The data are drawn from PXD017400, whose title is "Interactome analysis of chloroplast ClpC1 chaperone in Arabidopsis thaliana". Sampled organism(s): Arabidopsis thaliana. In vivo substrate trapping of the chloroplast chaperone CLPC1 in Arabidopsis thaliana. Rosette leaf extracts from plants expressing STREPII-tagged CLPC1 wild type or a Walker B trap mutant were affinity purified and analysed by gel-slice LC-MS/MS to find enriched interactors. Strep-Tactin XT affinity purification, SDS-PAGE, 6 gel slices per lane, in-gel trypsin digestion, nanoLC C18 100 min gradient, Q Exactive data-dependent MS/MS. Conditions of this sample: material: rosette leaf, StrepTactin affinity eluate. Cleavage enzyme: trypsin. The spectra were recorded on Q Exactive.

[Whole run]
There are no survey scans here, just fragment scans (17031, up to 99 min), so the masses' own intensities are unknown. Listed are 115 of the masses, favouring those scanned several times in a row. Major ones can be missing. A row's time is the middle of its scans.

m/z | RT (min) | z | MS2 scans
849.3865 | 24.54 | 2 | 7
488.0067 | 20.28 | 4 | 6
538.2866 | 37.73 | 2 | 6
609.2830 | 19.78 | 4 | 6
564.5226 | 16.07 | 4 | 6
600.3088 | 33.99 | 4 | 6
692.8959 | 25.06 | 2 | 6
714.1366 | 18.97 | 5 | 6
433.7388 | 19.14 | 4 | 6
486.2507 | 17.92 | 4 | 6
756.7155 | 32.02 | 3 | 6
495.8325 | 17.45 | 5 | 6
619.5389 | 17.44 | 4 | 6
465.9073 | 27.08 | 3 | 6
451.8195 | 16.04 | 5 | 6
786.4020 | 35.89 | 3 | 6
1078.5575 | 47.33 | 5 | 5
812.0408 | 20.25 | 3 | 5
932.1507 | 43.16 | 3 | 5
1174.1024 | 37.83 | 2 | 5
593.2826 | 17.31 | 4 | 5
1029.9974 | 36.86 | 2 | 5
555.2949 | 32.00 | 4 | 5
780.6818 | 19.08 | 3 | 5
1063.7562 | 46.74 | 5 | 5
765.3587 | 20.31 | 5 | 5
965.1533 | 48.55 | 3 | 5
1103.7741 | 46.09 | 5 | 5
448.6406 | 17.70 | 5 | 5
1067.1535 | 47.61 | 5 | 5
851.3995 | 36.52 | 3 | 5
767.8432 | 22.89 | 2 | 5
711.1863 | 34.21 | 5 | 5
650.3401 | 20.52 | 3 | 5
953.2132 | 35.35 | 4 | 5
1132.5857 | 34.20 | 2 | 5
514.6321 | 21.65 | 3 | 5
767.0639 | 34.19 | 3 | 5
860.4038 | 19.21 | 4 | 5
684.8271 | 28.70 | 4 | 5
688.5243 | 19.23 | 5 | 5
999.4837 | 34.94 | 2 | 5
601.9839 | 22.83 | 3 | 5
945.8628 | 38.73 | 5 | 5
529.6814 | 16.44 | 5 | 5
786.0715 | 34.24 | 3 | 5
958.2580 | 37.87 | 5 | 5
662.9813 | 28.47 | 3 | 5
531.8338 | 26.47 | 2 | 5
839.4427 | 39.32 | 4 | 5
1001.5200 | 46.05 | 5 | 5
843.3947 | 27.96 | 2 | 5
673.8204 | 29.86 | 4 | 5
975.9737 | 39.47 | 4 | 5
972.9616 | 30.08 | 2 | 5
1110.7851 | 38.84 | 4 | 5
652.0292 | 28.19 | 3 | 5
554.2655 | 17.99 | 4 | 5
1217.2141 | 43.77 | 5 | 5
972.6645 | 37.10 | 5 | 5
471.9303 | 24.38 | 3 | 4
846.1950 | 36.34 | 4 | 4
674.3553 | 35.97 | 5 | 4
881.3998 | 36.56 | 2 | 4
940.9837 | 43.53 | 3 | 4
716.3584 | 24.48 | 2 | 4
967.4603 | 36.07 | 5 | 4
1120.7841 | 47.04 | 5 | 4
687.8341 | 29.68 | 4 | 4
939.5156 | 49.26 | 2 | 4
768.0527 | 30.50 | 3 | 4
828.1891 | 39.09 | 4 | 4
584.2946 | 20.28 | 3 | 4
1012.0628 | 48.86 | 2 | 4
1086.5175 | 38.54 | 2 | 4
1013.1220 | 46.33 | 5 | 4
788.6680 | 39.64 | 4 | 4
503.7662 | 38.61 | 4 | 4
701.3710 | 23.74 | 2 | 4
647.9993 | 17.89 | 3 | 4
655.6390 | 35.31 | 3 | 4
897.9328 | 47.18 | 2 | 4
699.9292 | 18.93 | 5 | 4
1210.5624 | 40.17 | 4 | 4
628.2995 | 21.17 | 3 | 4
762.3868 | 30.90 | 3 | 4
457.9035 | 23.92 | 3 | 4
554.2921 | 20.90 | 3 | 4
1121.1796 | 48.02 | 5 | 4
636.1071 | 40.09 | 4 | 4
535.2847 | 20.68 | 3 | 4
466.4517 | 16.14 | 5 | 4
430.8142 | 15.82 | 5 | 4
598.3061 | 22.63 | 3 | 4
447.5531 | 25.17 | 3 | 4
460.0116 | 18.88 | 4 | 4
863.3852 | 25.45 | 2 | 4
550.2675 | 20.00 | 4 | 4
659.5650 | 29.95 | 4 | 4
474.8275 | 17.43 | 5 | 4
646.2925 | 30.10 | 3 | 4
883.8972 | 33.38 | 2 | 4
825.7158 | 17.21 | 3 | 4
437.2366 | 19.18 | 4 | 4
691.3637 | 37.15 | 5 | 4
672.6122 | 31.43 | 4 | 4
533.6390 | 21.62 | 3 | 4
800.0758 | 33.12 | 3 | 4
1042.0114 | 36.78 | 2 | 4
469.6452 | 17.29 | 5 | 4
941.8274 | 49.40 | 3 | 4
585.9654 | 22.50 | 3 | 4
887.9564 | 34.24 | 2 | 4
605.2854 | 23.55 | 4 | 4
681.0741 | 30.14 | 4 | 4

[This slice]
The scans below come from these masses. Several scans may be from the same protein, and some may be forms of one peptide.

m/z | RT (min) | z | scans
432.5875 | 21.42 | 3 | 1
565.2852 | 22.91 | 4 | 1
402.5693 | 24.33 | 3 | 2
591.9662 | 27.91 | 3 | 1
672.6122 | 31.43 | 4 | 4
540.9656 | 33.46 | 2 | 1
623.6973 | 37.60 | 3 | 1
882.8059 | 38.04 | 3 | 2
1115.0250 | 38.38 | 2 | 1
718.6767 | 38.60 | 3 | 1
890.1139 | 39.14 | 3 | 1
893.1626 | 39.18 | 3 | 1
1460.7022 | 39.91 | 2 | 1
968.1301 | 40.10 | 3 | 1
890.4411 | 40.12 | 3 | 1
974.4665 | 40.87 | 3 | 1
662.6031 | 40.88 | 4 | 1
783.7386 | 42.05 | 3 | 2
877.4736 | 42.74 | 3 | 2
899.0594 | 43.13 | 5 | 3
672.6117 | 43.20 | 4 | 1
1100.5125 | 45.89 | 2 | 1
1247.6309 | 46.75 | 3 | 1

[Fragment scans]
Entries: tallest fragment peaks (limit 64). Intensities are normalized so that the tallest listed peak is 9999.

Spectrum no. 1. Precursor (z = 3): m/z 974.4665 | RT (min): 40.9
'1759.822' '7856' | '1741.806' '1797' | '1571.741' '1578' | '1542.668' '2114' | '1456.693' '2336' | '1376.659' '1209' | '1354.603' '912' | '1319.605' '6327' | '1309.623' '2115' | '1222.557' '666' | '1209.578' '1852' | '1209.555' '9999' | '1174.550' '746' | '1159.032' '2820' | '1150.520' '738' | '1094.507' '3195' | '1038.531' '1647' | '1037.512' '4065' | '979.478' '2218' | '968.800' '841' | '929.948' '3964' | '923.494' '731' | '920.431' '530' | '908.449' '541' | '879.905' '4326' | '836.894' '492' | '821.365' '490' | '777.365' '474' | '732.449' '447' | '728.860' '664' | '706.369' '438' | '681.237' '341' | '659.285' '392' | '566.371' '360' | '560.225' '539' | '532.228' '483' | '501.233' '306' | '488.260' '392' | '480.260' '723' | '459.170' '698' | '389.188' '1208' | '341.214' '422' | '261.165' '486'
ID: GILGYTEDDVVSTDFVGDN[Deamidated]RSSIFDAK (confidence 0.95)
Source protein: Glyceraldehyde-3-phosphate dehydrogenase GAPC2, cytosolic (GAPC2, Q9FX54) (or a close relative)
Ions assigned: 341.214 (b4), 728.860 (y13++), 777.365 (y14-H2O++), 836.894 (y15++), 923.494 (y8), 929.948 (y17++), 968.800 (p-NH3+++), 979.478 (y18++), 1038.531 (y9), 1094.507 (y20++), 1150.520 (y21-NH3++), 1159.032 (y21++), 1209.555 (y22++), 1309.623 (y12), 1319.605 (y24++), 1456.693 (y13), 1571.741 (y14), 1741.806 (y16-H2O), 1759.822 (y16)

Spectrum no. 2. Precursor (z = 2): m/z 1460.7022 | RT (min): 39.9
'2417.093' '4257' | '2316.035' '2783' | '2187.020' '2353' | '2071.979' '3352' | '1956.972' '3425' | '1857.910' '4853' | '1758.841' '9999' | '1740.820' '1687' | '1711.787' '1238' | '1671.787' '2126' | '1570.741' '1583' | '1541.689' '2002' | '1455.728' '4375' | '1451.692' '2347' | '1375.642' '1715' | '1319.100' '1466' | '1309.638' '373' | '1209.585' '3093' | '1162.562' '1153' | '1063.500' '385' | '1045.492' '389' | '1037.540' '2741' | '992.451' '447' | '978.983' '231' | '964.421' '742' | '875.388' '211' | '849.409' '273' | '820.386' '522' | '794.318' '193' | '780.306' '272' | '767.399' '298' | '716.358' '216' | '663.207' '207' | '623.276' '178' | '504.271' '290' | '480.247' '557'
Compared with scan 1, this peptide measures about 0.99 Da lighter. Shifted by that mass, divided by the ion's charge: that scan's y9 to 1037.540, y13 to 1455.728, y14 to 1570.741, y16 to 1758.841, y18++ to 978.983.
ID: GILGYTEDDVVSTDFVGDNRSSIFDAK (confidence 0.99)
Source protein: Glyceraldehyde-3-phosphate dehydrogenase GAPC2, cytosolic (GAPC2, Q9FX54) (or a close relative)
Ions assigned: 480.247 (y4), 716.358 (b7-H2O), 767.399 (y7), 849.409 (b8), 964.421 (b9), 978.983 (y18++), 1037.540 (y9), 1045.492 (b10-H2O), 1063.500 (b10), 1162.562 (b11), 1209.585 (y11), 1319.100 (y24++), 1375.642 (y25++), 1451.692 (p-H2O++), 1455.728 (y13), 1570.741 (y14), 1671.787 (y15), 1711.787 (b16), 1740.820 (y16-H2O), 1758.841 (y16), 1857.910 (y17), 1956.972 (y18), 2071.979 (y19), 2187.020 (y20), 2316.035 (y21), 2417.093 (y22)

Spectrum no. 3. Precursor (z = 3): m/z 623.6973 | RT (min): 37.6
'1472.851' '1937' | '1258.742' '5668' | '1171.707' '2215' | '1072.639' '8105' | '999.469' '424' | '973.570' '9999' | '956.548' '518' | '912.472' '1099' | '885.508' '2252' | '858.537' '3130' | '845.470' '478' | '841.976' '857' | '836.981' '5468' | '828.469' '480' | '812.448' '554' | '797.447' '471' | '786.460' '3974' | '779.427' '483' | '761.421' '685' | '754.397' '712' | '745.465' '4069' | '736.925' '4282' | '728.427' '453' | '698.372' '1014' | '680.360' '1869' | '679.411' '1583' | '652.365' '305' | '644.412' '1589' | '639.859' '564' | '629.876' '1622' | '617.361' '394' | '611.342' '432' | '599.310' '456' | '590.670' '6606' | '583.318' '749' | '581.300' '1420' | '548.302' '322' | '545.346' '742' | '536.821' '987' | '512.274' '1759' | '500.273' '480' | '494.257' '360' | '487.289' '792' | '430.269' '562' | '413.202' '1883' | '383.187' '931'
ID: VPTVDVSVVDLTVRLEK (confidence 0.99)
Source protein: Glyceraldehyde-3-phosphate dehydrogenase GAPC2, cytosolic (GAPC2, Q9FX54) (or a close relative)
Ions assigned: 413.202 (internal PTVD), 487.289 (y8++), 494.257 (b5-H2O), 512.274 (b5), 536.821 (y9++), 545.346 (y4), 599.310 (internal PTVDVS), 611.342 (b6), 629.876 (y11++), 644.412 (y5), 679.411 (y12++), 680.360 (b7-H2O), 698.372 (b7), 728.427 (y6-NH3), 736.925 (y13++), 745.465 (y6), 779.427 (b8-H2O), 786.460 (y14++), 797.447 (b8), 828.469 (y15-NH3++), 836.981 (y15++), 858.537 (y7), 885.508 (y16++), 956.548 (y8-NH3), 973.570 (y8), 1072.639 (y9), 1171.707 (y10), 1258.742 (y11), 1472.851 (y13)

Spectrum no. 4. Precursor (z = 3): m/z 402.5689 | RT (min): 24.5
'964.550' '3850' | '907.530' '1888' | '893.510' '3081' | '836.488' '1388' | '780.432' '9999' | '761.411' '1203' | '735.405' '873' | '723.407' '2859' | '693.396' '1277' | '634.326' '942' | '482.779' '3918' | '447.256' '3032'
ID: AGIALSDK[Carbamidomethyl]FVK (confidence 0.30); else AGIALSD[Carbamidomethyl]KFVK (confidence 0.05); else something else (confidence 0.65)
Source protein: Glyceraldehyde-3-phosphate dehydrogenase GAPC2, cytosolic (GAPC2, Q9FX54) (or a close relative), if the peptide is right
Ions assigned, taking the likeliest candidate: 447.256 (y7++), 482.779 (y8++), 693.396 (y5), 780.432 (y6), 893.510 (y7), 964.550 (y8)

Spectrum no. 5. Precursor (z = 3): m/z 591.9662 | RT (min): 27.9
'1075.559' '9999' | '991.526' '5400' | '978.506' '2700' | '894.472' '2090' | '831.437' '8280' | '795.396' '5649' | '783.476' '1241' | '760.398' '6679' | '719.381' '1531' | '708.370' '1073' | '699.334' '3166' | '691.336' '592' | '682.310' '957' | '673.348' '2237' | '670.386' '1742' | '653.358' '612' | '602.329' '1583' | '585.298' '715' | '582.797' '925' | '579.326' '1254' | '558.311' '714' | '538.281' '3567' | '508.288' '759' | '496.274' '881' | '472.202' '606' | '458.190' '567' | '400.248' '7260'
ID: LQDDLNPFASASDPKR (confidence 0.90)
Source protein: KIB1-4 beta-propeller domain-containing protein (A0MFN6)
Ions assigned: 458.190 (internal DDLN), 472.202 (b4), 538.281 (y10++), 602.329 (y5), 682.310 (b6-NH3), 699.334 (b6), 760.398 (y7), 831.437 (y8), 978.506 (y9), 1075.559 (y10)
Another precursor seems to contribute: ATGKIAQIPVSEAYLGR/3 at m/z 592.00, with 508.288 (y4), 579.326 (y5), 708.370 (y6), 783.476 (b8), 894.472 (y8), 991.526 (y9)

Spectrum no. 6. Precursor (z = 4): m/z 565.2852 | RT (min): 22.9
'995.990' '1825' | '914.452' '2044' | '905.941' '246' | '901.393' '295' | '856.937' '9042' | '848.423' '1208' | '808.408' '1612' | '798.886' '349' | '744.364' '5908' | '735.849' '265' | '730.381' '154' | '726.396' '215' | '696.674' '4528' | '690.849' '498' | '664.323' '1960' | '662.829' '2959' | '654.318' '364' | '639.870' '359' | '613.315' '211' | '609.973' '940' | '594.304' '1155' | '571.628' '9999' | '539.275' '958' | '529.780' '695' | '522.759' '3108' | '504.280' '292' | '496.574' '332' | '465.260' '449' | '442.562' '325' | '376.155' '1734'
ID: AVPYDPKYHEEWIRNNAR (confidence 0.99)
Source protein: Multiple organellar RNA editing factor 8, chloroplastic/mitochondrial (MORF8, Q9LKA5)
Ions assigned: 465.260 (y7++), 496.574 (y11+++), 522.759 (y16++++), 529.780 (y8++), 539.275 (y12+++), 571.628 (y13+++), 594.304 (y9++), 609.973 (y14+++), 613.315 (y5-NH3), 654.318 (y10-NH3++), 662.829 (y10++), 664.323 (y15+++), 696.674 (y16+++), 726.396 (y6-NH3), 735.849 (y11-NH3++), 744.364 (y11++), 808.408 (y12++), 848.423 (y13-NH3++), 856.937 (y13++), 905.941 (y14-NH3++), 914.452 (y14++), 995.990 (y15++)

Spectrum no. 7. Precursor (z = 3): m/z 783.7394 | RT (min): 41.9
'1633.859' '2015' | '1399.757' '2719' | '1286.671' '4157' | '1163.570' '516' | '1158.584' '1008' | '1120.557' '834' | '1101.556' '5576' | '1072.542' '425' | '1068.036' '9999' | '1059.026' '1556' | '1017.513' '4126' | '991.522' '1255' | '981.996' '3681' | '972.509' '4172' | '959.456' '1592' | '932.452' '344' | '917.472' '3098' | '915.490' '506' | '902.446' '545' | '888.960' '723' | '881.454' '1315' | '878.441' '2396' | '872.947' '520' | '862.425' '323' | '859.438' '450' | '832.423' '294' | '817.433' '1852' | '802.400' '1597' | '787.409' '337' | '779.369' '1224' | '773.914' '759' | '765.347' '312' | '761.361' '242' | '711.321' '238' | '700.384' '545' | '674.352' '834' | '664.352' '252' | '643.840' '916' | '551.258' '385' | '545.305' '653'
ID: TLTAEAESFLK[Carbamidomethyl]EGIQEQLER (confidence 0.65); else TLTAEAESFLKE[Carbamidomethyl]GIQEQLER (confidence 0.10); else something else (confidence 0.25)
Source protein: ATP synthase subunit alpha, chloroplastic (atpA, P56757), if the peptide is right
Ions assigned, taking the likeliest candidate: 545.305 (y4), 643.840 (y10++), 674.352 (y5), 700.384 (y11++), 773.914 (y12++), 802.400 (y6), 817.433 (y13++), 872.947 (y14-H2O++), 915.490 (y7), 917.472 (y15++), 972.509 (y8), 981.996 (y16++), 1017.513 (y17++), 1059.026 (y18-H2O++), 1068.036 (y18++), 1101.556 (y9), 1286.671 (y10), 1399.757 (y11), 1633.859 (y13)

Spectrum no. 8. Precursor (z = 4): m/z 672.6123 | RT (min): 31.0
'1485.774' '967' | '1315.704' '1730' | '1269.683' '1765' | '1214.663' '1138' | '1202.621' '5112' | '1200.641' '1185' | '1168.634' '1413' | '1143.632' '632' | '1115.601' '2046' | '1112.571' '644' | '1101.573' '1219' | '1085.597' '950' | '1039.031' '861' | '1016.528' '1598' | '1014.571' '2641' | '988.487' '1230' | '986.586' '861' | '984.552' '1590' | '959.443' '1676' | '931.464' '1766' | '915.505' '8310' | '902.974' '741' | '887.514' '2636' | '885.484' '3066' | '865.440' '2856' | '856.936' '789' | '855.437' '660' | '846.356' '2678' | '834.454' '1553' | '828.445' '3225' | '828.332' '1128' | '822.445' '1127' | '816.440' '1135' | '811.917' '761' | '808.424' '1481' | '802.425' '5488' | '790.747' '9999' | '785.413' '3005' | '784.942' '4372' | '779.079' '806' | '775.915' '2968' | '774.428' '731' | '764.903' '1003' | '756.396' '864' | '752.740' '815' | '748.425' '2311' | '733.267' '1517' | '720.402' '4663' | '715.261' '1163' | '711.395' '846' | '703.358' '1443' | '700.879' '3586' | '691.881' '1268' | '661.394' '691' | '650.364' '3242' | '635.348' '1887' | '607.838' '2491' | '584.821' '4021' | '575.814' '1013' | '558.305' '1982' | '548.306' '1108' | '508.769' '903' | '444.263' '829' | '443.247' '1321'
ID: VINDRFGIVEGLM[Carbamidomethyl]TTVHSITATQK (confidence 0.30); else VINDRFGIVE[Carbamidomethyl]GLMTTVHSITATQK (confidence 0.10); else something else (confidence 0.60)
Source protein: Glyceraldehyde-3-phosphate dehydrogenase GAPC2, cytosolic (GAPC2, Q9FX54) (or a close relative), if the peptide is right
Ions assigned, taking the likeliest candidate: 443.247 (y8++), 548.306 (y5), 584.821 (y11-H2O++), 661.394 (y6), 748.425 (y7), 774.428 (a7), 802.425 (b7), 885.484 (y8), 887.514 (a8), 915.505 (b8), 984.552 (y9), 986.586 (a9), 1014.571 (b9), 1085.597 (y10), 1112.571 (b20-NH3++), 1143.632 (b10), 1168.634 (y11-H2O), 1200.641 (b11)

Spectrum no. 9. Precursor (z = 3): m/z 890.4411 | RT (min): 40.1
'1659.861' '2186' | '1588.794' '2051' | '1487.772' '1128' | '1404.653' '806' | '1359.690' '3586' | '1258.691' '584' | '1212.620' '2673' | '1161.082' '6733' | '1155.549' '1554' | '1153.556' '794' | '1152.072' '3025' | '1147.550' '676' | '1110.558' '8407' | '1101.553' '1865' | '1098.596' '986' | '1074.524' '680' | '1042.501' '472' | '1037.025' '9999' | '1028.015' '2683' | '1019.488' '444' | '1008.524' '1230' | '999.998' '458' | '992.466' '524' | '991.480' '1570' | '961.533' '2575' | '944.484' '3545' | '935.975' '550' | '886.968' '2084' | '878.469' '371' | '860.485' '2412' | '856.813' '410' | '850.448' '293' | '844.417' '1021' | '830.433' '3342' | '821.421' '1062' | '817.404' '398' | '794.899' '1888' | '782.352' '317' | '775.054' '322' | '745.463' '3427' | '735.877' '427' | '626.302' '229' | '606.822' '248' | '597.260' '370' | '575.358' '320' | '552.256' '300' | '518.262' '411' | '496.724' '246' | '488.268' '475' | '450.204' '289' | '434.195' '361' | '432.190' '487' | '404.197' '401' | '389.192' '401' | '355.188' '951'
ID: GAGYTFGQDIATQFNHTN[Deamidated]GLSLISR (confidence 0.99)
Source protein: Serine/threonine-protein phosphatase PP2A-5 catalytic subunit (PP2A5, O04951)
Ions assigned: 432.190 (b5-H2O), 450.204 (b5), 575.358 (y5), 597.260 (b6), 606.822 (y11++), 735.877 (y13-NH3++), 745.463 (y7), 782.352 (b8), 794.899 (y14++), 821.421 (y15-H2O++), 830.433 (y15++), 860.485 (y8), 878.469 (y16-NH3++), 886.968 (y16++), 935.975 (y17-NH3++), 944.484 (y17++), 961.533 (y9), 992.466 (b10-H2O), 999.998 (y18-NH3++), 1008.524 (y18++), 1028.015 (y19-H2O++), 1037.025 (y19++), 1098.596 (y10), 1101.553 (y20-H2O++), 1110.558 (y20++), 1152.072 (y21-H2O++), 1161.082 (y21++), 1212.620 (y11), 1359.690 (y12), 1487.772 (y13), 1588.794 (y14), 1659.861 (y15)

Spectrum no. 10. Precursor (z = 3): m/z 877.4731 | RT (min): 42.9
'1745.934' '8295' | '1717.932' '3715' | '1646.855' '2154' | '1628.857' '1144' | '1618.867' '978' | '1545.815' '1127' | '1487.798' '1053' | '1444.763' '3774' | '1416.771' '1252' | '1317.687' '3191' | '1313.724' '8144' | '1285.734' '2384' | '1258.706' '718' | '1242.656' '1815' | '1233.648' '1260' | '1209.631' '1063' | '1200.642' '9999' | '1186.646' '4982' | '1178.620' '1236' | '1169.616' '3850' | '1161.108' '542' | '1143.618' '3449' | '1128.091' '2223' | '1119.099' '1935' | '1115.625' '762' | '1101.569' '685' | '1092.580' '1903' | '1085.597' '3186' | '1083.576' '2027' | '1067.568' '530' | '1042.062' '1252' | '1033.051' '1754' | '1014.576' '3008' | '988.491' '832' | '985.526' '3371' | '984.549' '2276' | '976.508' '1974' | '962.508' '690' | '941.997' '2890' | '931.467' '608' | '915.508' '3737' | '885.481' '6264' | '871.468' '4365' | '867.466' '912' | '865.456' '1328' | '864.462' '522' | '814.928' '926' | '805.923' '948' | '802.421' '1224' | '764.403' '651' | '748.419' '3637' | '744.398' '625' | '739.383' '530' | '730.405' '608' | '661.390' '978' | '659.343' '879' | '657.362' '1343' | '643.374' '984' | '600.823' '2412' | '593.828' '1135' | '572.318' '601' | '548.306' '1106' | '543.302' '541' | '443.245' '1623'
ID: VINDRFGIVEGLMTTVHSITATQK (confidence 0.99)
Source protein: Glyceraldehyde-3-phosphate dehydrogenase GAPC2, cytosolic (GAPC2, Q9FX54) (or a close relative)
Ions assigned: 443.245 (y8++), 543.302 (y10++), 548.306 (y5), 572.318 (b10++), 593.828 (y11++), 600.823 (b11++), 643.374 (y6-H2O), 657.362 (b12++), 659.343 (y12++), 661.390 (y6), 730.405 (y7-H2O), 744.398 (y14++), 748.419 (y7), 764.403 (b14-H2O++), 802.421 (b7), 814.928 (b15-H2O++), 864.462 (b16-H2O++), 867.466 (y8-H2O), 871.468 (p-H2O+++), 885.481 (y8), 915.508 (b8), 941.997 (b17++), 976.508 (b18-H2O++), 984.549 (y9), 1014.576 (b9), 1033.051 (b19-H2O++), 1042.062 (b19++), 1083.576 (b20-H2O++), 1085.597 (y10), 1092.580 (b20++), 1115.625 (a10), 1119.099 (b21-H2O++), 1128.091 (b21++), 1143.618 (b10), 1169.616 (y11-NH3), 1178.620 (b22++), 1186.646 (y11), 1200.642 (b11), 1209.631 (y22++), 1233.648 (b23-H2O++), 1242.656 (b23++), 1285.734 (a12), 1313.724 (b12), 1317.687 (y12), 1416.771 (a13), 1444.763 (b13), 1487.798 (y14), 1545.815 (b14), 1618.867 (a15), 1628.857 (b15-H2O), 1646.855 (b15), 1717.932 (a16), 1745.934 (b16)

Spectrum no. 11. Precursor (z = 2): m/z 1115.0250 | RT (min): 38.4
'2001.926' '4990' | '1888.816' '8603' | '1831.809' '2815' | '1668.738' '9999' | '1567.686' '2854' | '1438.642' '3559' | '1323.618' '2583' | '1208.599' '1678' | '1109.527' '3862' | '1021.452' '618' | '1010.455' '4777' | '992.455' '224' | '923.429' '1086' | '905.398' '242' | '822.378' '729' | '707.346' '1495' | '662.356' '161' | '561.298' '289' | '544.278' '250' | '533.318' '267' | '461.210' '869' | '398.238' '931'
ID: [Carbamidomethyl]-GILGYTEDDVVSTDFVGDNR (confidence 0.65); else something else (confidence 0.35)
Source protein: Glyceraldehyde-3-phosphate dehydrogenase GAPC2, cytosolic (GAPC2, Q9FX54) (or a close relative), if the peptide is right
Ions assigned: 398.238 (b4), 461.210 (y4), 561.298 (b5), 662.356 (b6), 707.346 (y6), 822.378 (y7), 905.398 (y8-H2O), 923.429 (y8), 992.455 (y9-H2O), 1010.455 (y9), 1021.452 (b9), 1109.527 (y10), 1208.599 (y11), 1323.618 (y12), 1438.642 (y13), 1567.686 (y14), 1668.738 (y15), 1831.809 (y16), 1888.816 (y17), 2001.926 (y18)

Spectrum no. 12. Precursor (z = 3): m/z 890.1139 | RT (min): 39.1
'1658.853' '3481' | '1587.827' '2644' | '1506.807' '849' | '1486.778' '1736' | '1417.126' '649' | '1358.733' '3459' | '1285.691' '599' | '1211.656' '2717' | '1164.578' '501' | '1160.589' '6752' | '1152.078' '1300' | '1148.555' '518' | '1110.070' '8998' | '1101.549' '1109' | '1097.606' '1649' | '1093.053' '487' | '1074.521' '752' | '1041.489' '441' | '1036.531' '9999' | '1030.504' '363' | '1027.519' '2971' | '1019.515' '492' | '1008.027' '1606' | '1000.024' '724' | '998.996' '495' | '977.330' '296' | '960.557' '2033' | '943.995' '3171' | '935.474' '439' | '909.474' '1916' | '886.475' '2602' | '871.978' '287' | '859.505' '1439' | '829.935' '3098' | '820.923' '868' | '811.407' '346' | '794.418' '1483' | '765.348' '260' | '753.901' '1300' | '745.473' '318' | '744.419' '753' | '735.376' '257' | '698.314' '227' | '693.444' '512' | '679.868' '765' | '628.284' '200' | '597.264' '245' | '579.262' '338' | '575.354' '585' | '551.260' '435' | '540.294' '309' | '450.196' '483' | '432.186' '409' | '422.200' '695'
Against scan 9, this peptide measures about 0.98 Da lighter. Shared peaks include that scan's b5, b6 and y5. Shifted by that mass: that scan's y8 to 859.505, y9 to 960.557, y10 to 1097.606, y11 to 1211.656, y12 to 1358.733.
ID: GAGYTFGQDIATQFNHTNGLSLISR (confidence 0.99)
Source protein: Serine/threonine-protein phosphatase PP2A-5 catalytic subunit (PP2A5, O04951)
Ions assigned: 432.186 (b5-H2O), 450.196 (b5), 540.294 (y10-H2O++), 575.354 (y5), 579.262 (b6-H2O), 597.264 (b6), 679.868 (y12++), 735.376 (y13-NH3++), 794.418 (y14++), 820.923 (y15-H2O++), 829.935 (y15++), 859.505 (y8), 886.475 (y16++), 935.474 (y17-NH3++), 943.995 (y17++), 960.557 (y9), 998.996 (y18-H2O++), 1008.027 (y18++), 1027.519 (y19-H2O++), 1036.531 (y19++), 1097.606 (y10), 1101.549 (y20-NH3++), 1110.070 (y20++), 1152.078 (y21-NH3++), 1160.589 (y21++), 1211.656 (y11), 1358.733 (y12), 1486.778 (y13), 1587.827 (y14), 1658.853 (y15)

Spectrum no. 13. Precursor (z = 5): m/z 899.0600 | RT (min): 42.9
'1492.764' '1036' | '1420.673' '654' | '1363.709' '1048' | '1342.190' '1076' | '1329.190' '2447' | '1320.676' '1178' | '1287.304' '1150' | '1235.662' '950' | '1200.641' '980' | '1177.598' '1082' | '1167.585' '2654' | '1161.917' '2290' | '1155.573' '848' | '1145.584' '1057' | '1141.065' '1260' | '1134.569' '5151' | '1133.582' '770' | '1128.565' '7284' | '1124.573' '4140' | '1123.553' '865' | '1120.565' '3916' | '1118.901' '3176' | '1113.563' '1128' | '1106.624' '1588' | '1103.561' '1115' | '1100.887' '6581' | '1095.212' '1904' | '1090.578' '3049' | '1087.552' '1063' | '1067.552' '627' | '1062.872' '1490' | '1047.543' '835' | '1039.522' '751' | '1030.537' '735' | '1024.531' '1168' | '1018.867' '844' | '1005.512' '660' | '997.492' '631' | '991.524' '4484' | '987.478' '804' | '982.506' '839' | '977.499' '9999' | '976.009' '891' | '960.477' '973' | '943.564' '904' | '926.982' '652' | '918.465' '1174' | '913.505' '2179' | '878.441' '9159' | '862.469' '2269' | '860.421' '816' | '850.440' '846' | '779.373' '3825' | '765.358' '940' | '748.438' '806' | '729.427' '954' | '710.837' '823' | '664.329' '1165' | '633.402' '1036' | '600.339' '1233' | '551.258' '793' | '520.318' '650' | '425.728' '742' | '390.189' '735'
ID: LGEHNIDVLEGNEQFINAAKIITHPNFNGNTLDNDIM[Oxidation]LIK (confidence 0.99)
Source protein: Trypsin (P00761, Sus scrofa), a common contaminant
Ions assigned: 390.189 (b7++), 520.318 (y4), 551.258 (b5), 633.402 (y5), 710.837 (b13++), 748.438 (y6), 779.373 (b7), 850.440 (a8), 860.421 (b8-H2O), 862.469 (y7), 878.441 (b8), 913.505 (y8-CH4SO), 960.477 (y8-NH3), 977.499 (y8), 991.524 (b9), 997.492 (b18++), 1024.531 (y27+++), 1062.872 (b29+++), 1067.552 (y28+++), 1090.578 (y9), 1100.887 (b30+++), 1120.565 (b10), 1124.573 (y30+++), 1134.569 (b31+++), 1167.585 (y31+++), 1177.598 (b11), 1320.676 (b24-NH3++), 1329.190 (b24++), 1342.190 (y24++), 1420.673 (b13)
Another precursor seems to contribute: KVSGEVPWFGIEQEYTLLQQNVK/3 at m/z 898.14, with 600.339 (b6), 729.427 (y6), 943.564 (y8), 1030.537 (b9), 1087.552 (b10), 1106.624 (y9), 1200.641 (b11), 1235.662 (y10), 1492.764 (y12)

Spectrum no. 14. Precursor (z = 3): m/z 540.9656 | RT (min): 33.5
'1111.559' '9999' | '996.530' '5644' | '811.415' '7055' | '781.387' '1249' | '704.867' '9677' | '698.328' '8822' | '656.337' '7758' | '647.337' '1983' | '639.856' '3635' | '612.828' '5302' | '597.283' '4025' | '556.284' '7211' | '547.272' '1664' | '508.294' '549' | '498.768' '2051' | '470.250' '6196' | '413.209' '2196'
ID: VLPSLN[Deamidated]GKLTGMSFR (confidence 0.99)
Source protein: Glyceraldehyde-3-phosphate dehydrogenase GAPC2, cytosolic (GAPC2, Q9FX54)
Ions assigned: 470.250 (y13+++), 498.768 (y9++), 547.272 (y10-H2O++), 556.284 (y10++), 597.283 (y5), 612.828 (y11++), 647.337 (y12-H2O++), 656.337 (y12++), 698.328 (y6), 704.867 (y13++), 811.415 (y7), 996.530 (y9), 1111.559 (y10)

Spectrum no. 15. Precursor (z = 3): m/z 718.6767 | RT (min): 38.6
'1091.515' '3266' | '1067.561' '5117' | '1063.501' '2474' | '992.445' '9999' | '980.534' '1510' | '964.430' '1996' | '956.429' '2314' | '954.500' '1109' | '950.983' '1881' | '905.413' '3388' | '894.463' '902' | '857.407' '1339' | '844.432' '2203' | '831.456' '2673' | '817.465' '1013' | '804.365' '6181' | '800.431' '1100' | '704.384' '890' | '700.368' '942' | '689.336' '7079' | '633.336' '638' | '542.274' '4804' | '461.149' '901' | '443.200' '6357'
ID: GILGYTEDDVVSTDFVGD[Dehydrated]NR (confidence 0.35); else something else (confidence 0.65)
Source protein: Glyceraldehyde-3-phosphate dehydrogenase GAPC2, cytosolic (GAPC2, Q9FX54) (or a close relative), if the peptide is right
Ions assigned: 443.200 (y4), 542.274 (y5), 689.336 (y6), 804.365 (y7), 905.413 (y8), 964.430 (b9), 992.445 (y9), 1063.501 (b10), 1091.515 (y10)

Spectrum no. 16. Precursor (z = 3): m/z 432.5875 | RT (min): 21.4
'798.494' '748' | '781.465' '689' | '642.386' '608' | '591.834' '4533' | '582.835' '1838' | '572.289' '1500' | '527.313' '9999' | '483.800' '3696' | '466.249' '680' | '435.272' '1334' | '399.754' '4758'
ID: IESPAPGIISRR (confidence 0.90)
Source protein: ATP synthase subunit alpha, chloroplastic (atpA, P56757)
Ions assigned: 399.754 (y7++), 435.272 (y8++), 483.800 (y9++), 527.313 (y10++), 582.835 (y11-H2O++), 591.834 (y11++), 781.465 (y7-NH3), 798.494 (y7)

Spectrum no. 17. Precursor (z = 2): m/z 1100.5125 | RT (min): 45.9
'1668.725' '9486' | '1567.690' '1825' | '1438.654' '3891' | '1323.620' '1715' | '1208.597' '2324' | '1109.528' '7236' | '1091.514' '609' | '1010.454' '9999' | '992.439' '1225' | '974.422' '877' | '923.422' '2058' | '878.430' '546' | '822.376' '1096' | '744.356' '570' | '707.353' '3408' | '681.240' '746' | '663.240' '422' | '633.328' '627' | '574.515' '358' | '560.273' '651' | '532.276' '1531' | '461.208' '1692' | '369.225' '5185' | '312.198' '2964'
ID: [Formyl]-GILGYTEDDVVSTDFVGDNR (confidence 0.85); else something else (confidence 0.15)
Source protein: Glyceraldehyde-3-phosphate dehydrogenase GAPC2, cytosolic (GAPC2, Q9FX54) (or a close relative)
Ions assigned: 312.198 (b3), 461.208 (y4), 532.276 (b5), 560.273 (y5), 633.328 (b6), 707.353 (y6), 744.356 (b7-H2O), 822.376 (y7), 923.422 (y8), 974.422 (b9-H2O), 992.439 (b9), 1010.454 (y9), 1091.514 (p-H2O++), 1109.528 (y10), 1208.597 (y11), 1323.620 (y12), 1438.654 (y13), 1567.690 (y14), 1668.725 (y15)

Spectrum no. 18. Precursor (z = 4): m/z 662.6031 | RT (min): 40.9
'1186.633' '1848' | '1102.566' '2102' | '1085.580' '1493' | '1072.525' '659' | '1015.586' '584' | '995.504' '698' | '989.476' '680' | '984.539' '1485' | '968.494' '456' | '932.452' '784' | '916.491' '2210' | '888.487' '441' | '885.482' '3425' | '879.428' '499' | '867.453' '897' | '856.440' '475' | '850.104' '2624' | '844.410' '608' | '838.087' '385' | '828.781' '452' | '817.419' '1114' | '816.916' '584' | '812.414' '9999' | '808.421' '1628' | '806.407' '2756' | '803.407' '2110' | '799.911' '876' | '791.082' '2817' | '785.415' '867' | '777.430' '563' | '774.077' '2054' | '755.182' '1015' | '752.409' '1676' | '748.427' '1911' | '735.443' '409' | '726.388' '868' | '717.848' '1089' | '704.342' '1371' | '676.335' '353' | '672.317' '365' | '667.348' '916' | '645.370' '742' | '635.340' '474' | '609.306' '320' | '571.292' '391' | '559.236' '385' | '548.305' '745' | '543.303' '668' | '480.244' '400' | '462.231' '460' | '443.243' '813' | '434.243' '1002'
Against scan 10, the neutral mass is about 16.99 Da heavier. Shared peaks include that scan's y5, y7, y8, y8++, y9, y10, y10++ and y11.
ID: VIN[Deamidated]DRFGIVEGLM[Oxidation]TTVHSITATQK (confidence 0.90)
Source protein: Glyceraldehyde-3-phosphate dehydrogenase GAPC2, cytosolic (GAPC2, Q9FX54) (or a close relative)
Ions assigned: 434.243 (y8-H2O++), 443.243 (y8++), 543.303 (y10++), 548.305 (y5), 667.348 (y12++), 748.427 (y7), 752.409 (y14++), 774.077 (y21+++), 803.407 (b7), 812.414 (y22+++), 816.916 (y15++), 817.419 (y15++ M+1), 850.104 (y23+++), 867.453 (y8-H2O), 885.482 (y8), 916.491 (b8), 984.539 (y9), 1085.580 (y10), 1186.633 (y11)

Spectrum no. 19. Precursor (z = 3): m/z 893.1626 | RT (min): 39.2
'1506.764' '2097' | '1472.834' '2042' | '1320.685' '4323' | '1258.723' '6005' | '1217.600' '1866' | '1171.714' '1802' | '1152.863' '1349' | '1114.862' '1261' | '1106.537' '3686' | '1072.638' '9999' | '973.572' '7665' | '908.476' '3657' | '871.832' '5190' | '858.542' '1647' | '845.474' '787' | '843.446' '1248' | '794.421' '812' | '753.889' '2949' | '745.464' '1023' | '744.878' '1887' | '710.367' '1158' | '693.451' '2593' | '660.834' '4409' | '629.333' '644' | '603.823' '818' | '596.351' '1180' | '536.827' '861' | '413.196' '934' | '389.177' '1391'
Relative to scan 3, this peptide measures about 808.40 Da heavier. The peaks in common include that scan's y6, y7, y8, y9, y9++, y10, y11 and y13. Moved by the same mass: that scan's b5 to 1320.685 (b12 here), b7 to 1506.764 (b14 here).
ID: LTGM[Oxidation]SFRVPTVDVSVVDLTVRLEK (confidence 0.90)
Source protein: Glyceraldehyde-3-phosphate dehydrogenase GAPC2, cytosolic (GAPC2, Q9FX54) (or a close relative)
Ions assigned: 536.827 (y9++), 660.834 (b12++), 710.367 (b13++), 744.878 (b14-H2O++), 745.464 (y6), 753.889 (b14++), 794.421 (b15-H2O++), 858.542 (y7), 871.832 (p-CH4SO+++), 908.476 (b8), 973.572 (y8), 1072.638 (y9), 1171.714 (y10), 1258.723 (y11), 1320.685 (b12), 1472.834 (y13), 1506.764 (b14)

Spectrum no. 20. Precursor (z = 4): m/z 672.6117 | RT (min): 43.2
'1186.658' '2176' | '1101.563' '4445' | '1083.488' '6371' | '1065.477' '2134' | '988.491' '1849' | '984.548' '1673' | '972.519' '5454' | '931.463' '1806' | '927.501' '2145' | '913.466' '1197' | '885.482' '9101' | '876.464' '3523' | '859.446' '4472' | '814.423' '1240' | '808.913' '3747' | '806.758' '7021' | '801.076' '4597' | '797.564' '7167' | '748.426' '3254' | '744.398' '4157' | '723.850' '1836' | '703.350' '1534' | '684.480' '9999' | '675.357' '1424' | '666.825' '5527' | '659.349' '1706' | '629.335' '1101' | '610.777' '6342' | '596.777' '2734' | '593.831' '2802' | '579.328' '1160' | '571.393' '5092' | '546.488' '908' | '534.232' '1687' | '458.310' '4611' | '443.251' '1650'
ID: VIND[Carbamidomethyl]RFGIVEGLMTTVHSITATQK (confidence 0.15); else [Carbamidomethyl]-VINDRFGIVEGLMTTVHSITATQK (confidence 0.15); else something else (confidence 0.70)
Source protein: Glyceraldehyde-3-phosphate dehydrogenase GAPC2, cytosolic (GAPC2, Q9FX54) (or a close relative), if the peptide is right
Ions assigned, taking the likeliest candidate: 443.251 (y8++), 593.831 (y11++), 629.335 (b11++), 659.349 (y12++), 744.398 (y14++), 748.426 (y7), 808.913 (y15++), 859.446 (b7), 885.482 (y8), 972.519 (b8), 984.548 (y9), 1186.658 (y11)

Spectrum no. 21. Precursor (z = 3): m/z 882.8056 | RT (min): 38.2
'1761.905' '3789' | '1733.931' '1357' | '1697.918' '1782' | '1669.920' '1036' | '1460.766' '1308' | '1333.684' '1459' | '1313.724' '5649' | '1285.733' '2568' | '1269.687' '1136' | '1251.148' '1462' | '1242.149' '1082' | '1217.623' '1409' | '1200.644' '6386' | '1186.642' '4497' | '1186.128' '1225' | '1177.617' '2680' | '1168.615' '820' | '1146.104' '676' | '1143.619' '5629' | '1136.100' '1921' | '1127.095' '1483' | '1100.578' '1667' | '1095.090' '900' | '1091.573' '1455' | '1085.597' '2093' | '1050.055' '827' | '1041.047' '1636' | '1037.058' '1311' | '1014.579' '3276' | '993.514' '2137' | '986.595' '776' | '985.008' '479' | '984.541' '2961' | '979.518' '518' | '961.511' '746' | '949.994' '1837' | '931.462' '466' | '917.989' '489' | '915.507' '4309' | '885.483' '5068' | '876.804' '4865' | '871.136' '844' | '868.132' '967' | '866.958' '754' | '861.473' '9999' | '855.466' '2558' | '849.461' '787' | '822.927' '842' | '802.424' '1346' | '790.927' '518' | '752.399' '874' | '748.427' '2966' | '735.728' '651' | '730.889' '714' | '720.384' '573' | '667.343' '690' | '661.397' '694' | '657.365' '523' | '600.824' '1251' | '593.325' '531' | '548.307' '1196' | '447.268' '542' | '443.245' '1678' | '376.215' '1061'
Relative to scan 18, the neutral mass is about 0.99 Da lighter. Shared peaks include that scan's y7, y8, y8++, y9, y10, y11, y12++ and y14++. Moved by the same mass: scan 18's b7 to 802.424, b8 to 915.507.
ID: VINDRFGIVEGLM[Oxidation]TTVHSITATQK (confidence 0.99)
Source protein: Glyceraldehyde-3-phosphate dehydrogenase GAPC2, cytosolic (GAPC2, Q9FX54) (or a close relative)
Ions assigned: 443.245 (y8++), 548.307 (y5), 600.824 (b11++), 657.365 (b12++), 661.397 (y6), 667.343 (y12++), 730.889 (b13++), 748.427 (y7), 752.399 (y14++), 802.424 (b7), 822.927 (b15-H2O++), 861.473 (p-CH4SO+++), 876.804 (p-H2O+++), 885.483 (y8), 915.507 (b8), 949.994 (b17++), 984.541 (y9), 985.008 (b18-NH3++), 993.514 (b18++), 1014.579 (b9), 1041.047 (b19-H2O++), 1050.055 (b19++), 1085.597 (y10), 1091.573 (b20-H2O++), 1100.578 (b20++), 1127.095 (b21-H2O++), 1136.100 (b21++), 1143.619 (b10), 1177.617 (b22-H2O++), 1186.642 (y11), 1200.644 (b11), 1217.623 (y22++), 1242.149 (b23-NH3++), 1269.687 (y12-CH4SO), 1285.733 (a12), 1313.724 (b12), 1333.684 (y12), 1460.766 (b13), 1697.918 (b16-CH4SO)

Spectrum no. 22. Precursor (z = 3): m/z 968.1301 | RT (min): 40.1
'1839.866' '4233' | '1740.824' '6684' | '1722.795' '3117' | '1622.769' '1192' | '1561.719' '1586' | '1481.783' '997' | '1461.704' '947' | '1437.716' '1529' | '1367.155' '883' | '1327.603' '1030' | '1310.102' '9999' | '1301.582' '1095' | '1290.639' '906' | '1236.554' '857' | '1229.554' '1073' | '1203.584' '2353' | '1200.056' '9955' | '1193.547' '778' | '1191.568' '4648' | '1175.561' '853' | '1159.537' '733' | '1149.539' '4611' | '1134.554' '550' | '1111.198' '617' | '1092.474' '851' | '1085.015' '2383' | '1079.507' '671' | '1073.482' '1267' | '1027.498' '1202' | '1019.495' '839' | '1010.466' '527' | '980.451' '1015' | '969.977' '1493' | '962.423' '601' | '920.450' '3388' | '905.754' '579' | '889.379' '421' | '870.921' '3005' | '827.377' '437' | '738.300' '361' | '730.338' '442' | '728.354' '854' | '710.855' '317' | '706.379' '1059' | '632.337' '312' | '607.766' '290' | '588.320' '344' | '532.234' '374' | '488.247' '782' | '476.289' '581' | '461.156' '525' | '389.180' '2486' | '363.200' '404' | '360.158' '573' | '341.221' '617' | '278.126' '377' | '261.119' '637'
ID: GILGYTEDDVVSTDFVGDNRSSIFD[Dehydrated]AK (confidence 0.40); else GILGYTEDDVVSTDFVGD[Dehydrated]NRSSIFDAK (confidence 0.35); else GILGYTEDDVVSTDFVGDNRS[Dehydrated]SIFDAK (confidence 0.05); else GILGYTEDDVVSTDFVGDNRSS[Dehydrated]IFDAK (confidence 0.05); else something else (confidence 0.15)
Source protein: Glyceraldehyde-3-phosphate dehydrogenase GAPC2, cytosolic (GAPC2, Q9FX54) (or a close relative)
Ions assigned, taking the likeliest candidate: 341.221 (b4), 461.156 (internal TEDD), 710.855 (y13-NH3++), 870.921 (y16++), 920.450 (y17++), 969.977 (y18++), 1027.498 (y19++), 1085.015 (y20++), 1134.554 (y10), 1149.539 (y21++), 1191.568 (y11), 1200.056 (y22++), 1290.639 (y12), 1301.582 (y24-NH3++), 1310.102 (y24++), 1437.716 (y13), 1722.795 (y16-H2O), 1740.824 (y16), 1839.866 (y17)

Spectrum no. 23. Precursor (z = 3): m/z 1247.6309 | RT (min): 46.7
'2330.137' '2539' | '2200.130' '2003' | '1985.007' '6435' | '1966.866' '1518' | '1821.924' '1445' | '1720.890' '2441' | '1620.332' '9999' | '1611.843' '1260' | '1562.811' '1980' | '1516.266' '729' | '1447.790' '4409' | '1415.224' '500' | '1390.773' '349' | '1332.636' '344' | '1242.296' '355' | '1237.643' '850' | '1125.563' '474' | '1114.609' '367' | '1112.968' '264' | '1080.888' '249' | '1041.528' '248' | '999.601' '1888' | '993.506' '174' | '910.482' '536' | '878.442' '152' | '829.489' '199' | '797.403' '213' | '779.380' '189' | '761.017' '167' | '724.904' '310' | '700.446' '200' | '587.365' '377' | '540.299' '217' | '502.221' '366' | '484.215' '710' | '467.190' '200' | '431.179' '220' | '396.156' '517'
ID: QSQSAPLTVEEQIMTIYTGTN[Deamidated]GYLDGLEIGQVRK (confidence 0.90)
Source protein: ATP synthase subunit alpha, chloroplastic (atpA, P56757)
Ions assigned: 484.215 (b5-H2O), 502.221 (b5), 587.365 (y5), 700.446 (y6), 829.489 (y7), 999.601 (y9), 1041.528 (b10), 1114.609 (y10), 1390.773 (y12), 1415.224 (y25++), 1447.790 (y13), 1562.811 (y14), 1611.843 (y29-NH3++), 1620.332 (y29++), 1720.890 (y16), 1821.924 (y17), 1985.007 (y18), 2330.137 (y21)

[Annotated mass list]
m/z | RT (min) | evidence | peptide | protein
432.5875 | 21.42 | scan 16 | IESPAPGIISRR | atpA
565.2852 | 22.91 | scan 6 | AVPYDPKYHEEWIRNNAR | MORF8
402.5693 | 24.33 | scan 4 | AGIALSDK[Carbamidomethyl]FVK (only a guess) | GAPC2 (or a close relative), if the peptide is right
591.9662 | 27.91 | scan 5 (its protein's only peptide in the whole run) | LQDDLNPFASASDPKR | KIB1-4 beta-propeller domain-containing protein (A0MFN6) (rests on one peptide)
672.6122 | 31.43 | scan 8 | VINDRFGIVEGLM[Carbamidomethyl]TTVHSITATQK (only a guess) | GAPC2 (or a close relative), if the peptide is right
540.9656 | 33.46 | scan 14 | VLPSLN[Deamidated]GKLTGMSFR | GAPC2
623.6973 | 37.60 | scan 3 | VPTVDVSVVDLTVRLEK | GAPC2 (or a close relative)
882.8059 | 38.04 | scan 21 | VINDRFGIVEGLM[Oxidation]TTVHSITATQK | GAPC2 (or a close relative)
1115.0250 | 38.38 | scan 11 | [Carbamidomethyl]-GILGYTEDDVVSTDFVGDNR (uncertain) | GAPC2 (or a close relative), if the peptide is right
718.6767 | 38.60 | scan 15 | GILGYTEDDVVSTDFVGD[Dehydrated]NR (only a guess) | GAPC2 (or a close relative), if the peptide is right
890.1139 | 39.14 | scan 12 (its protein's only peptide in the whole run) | GAGYTFGQDIATQFNHTNGLSLISR | PP2A5 (rests on one peptide)
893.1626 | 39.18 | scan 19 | LTGM[Oxidation]SFRVPTVDVSVVDLTVRLEK | GAPC2 (or a close relative)
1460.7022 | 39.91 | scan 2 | GILGYTEDDVVSTDFVGDNRSSIFDAK | GAPC2 (or a close relative)
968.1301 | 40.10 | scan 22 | GILGYTEDDVVSTDFVGDNRSSIFD[Dehydrated]AK (site uncertain) | GAPC2 (or a close relative)
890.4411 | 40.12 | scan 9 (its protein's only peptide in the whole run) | GAGYTFGQDIATQFNHTN[Deamidated]GLSLISR | PP2A5 (rests on one peptide)
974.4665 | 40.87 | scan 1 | GILGYTEDDVVSTDFVGDN[Deamidated]RSSIFDAK | GAPC2 (or a close relative)
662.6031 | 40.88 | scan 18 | VIN[Deamidated]DRFGIVEGLM[Oxidation]TTVHSITATQK | GAPC2 (or a close relative)
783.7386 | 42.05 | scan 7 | TLTAEAESFLK[Carbamidomethyl]EGIQEQLER (uncertain) | atpA, if the peptide is right
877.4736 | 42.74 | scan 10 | VINDRFGIVEGLMTTVHSITATQK | GAPC2 (or a close relative)
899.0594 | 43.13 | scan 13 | LGEHNIDVLEGNEQFINAAKIITHPNFNGNTLDNDIM[Oxidation]LIK | Trypsin (P00761) of Sus scrofa, a contaminant
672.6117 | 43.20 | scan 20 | VIND[Carbamidomethyl]RFGIVEGLMTTVHSITATQK (only a guess) | GAPC2 (or a close relative), if the peptide is right
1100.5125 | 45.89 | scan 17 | [Formyl]-GILGYTEDDVVSTDFVGDNR | GAPC2 (or a close relative)
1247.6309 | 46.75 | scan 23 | QSQSAPLTVEEQIMTIYTGTN[Deamidated]GYLDGLEIGQVRK | atpA

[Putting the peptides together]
- Scans 1, 2, 3, 10, 14, 17, 18, 19, 21 and 22: 6 peptides of Glyceraldehyde-3-phosphate dehydrogenase GAPC2, cytosolic (GAPC2, Q9FX54). These scans cover residues 167-190, 224-255 and 276-302 of its 338 residues. 5 of the peptides could also come from a close relative. Scans 4, 8, 11, 15 and 20 may belong here too.
- Scans 16 and 23: 2 peptides of ATP synthase subunit alpha, chloroplastic (atpA, P56757). These scans cover residues 130-141 and 423-456 of its 507 residues. Scan 7 may belong here too.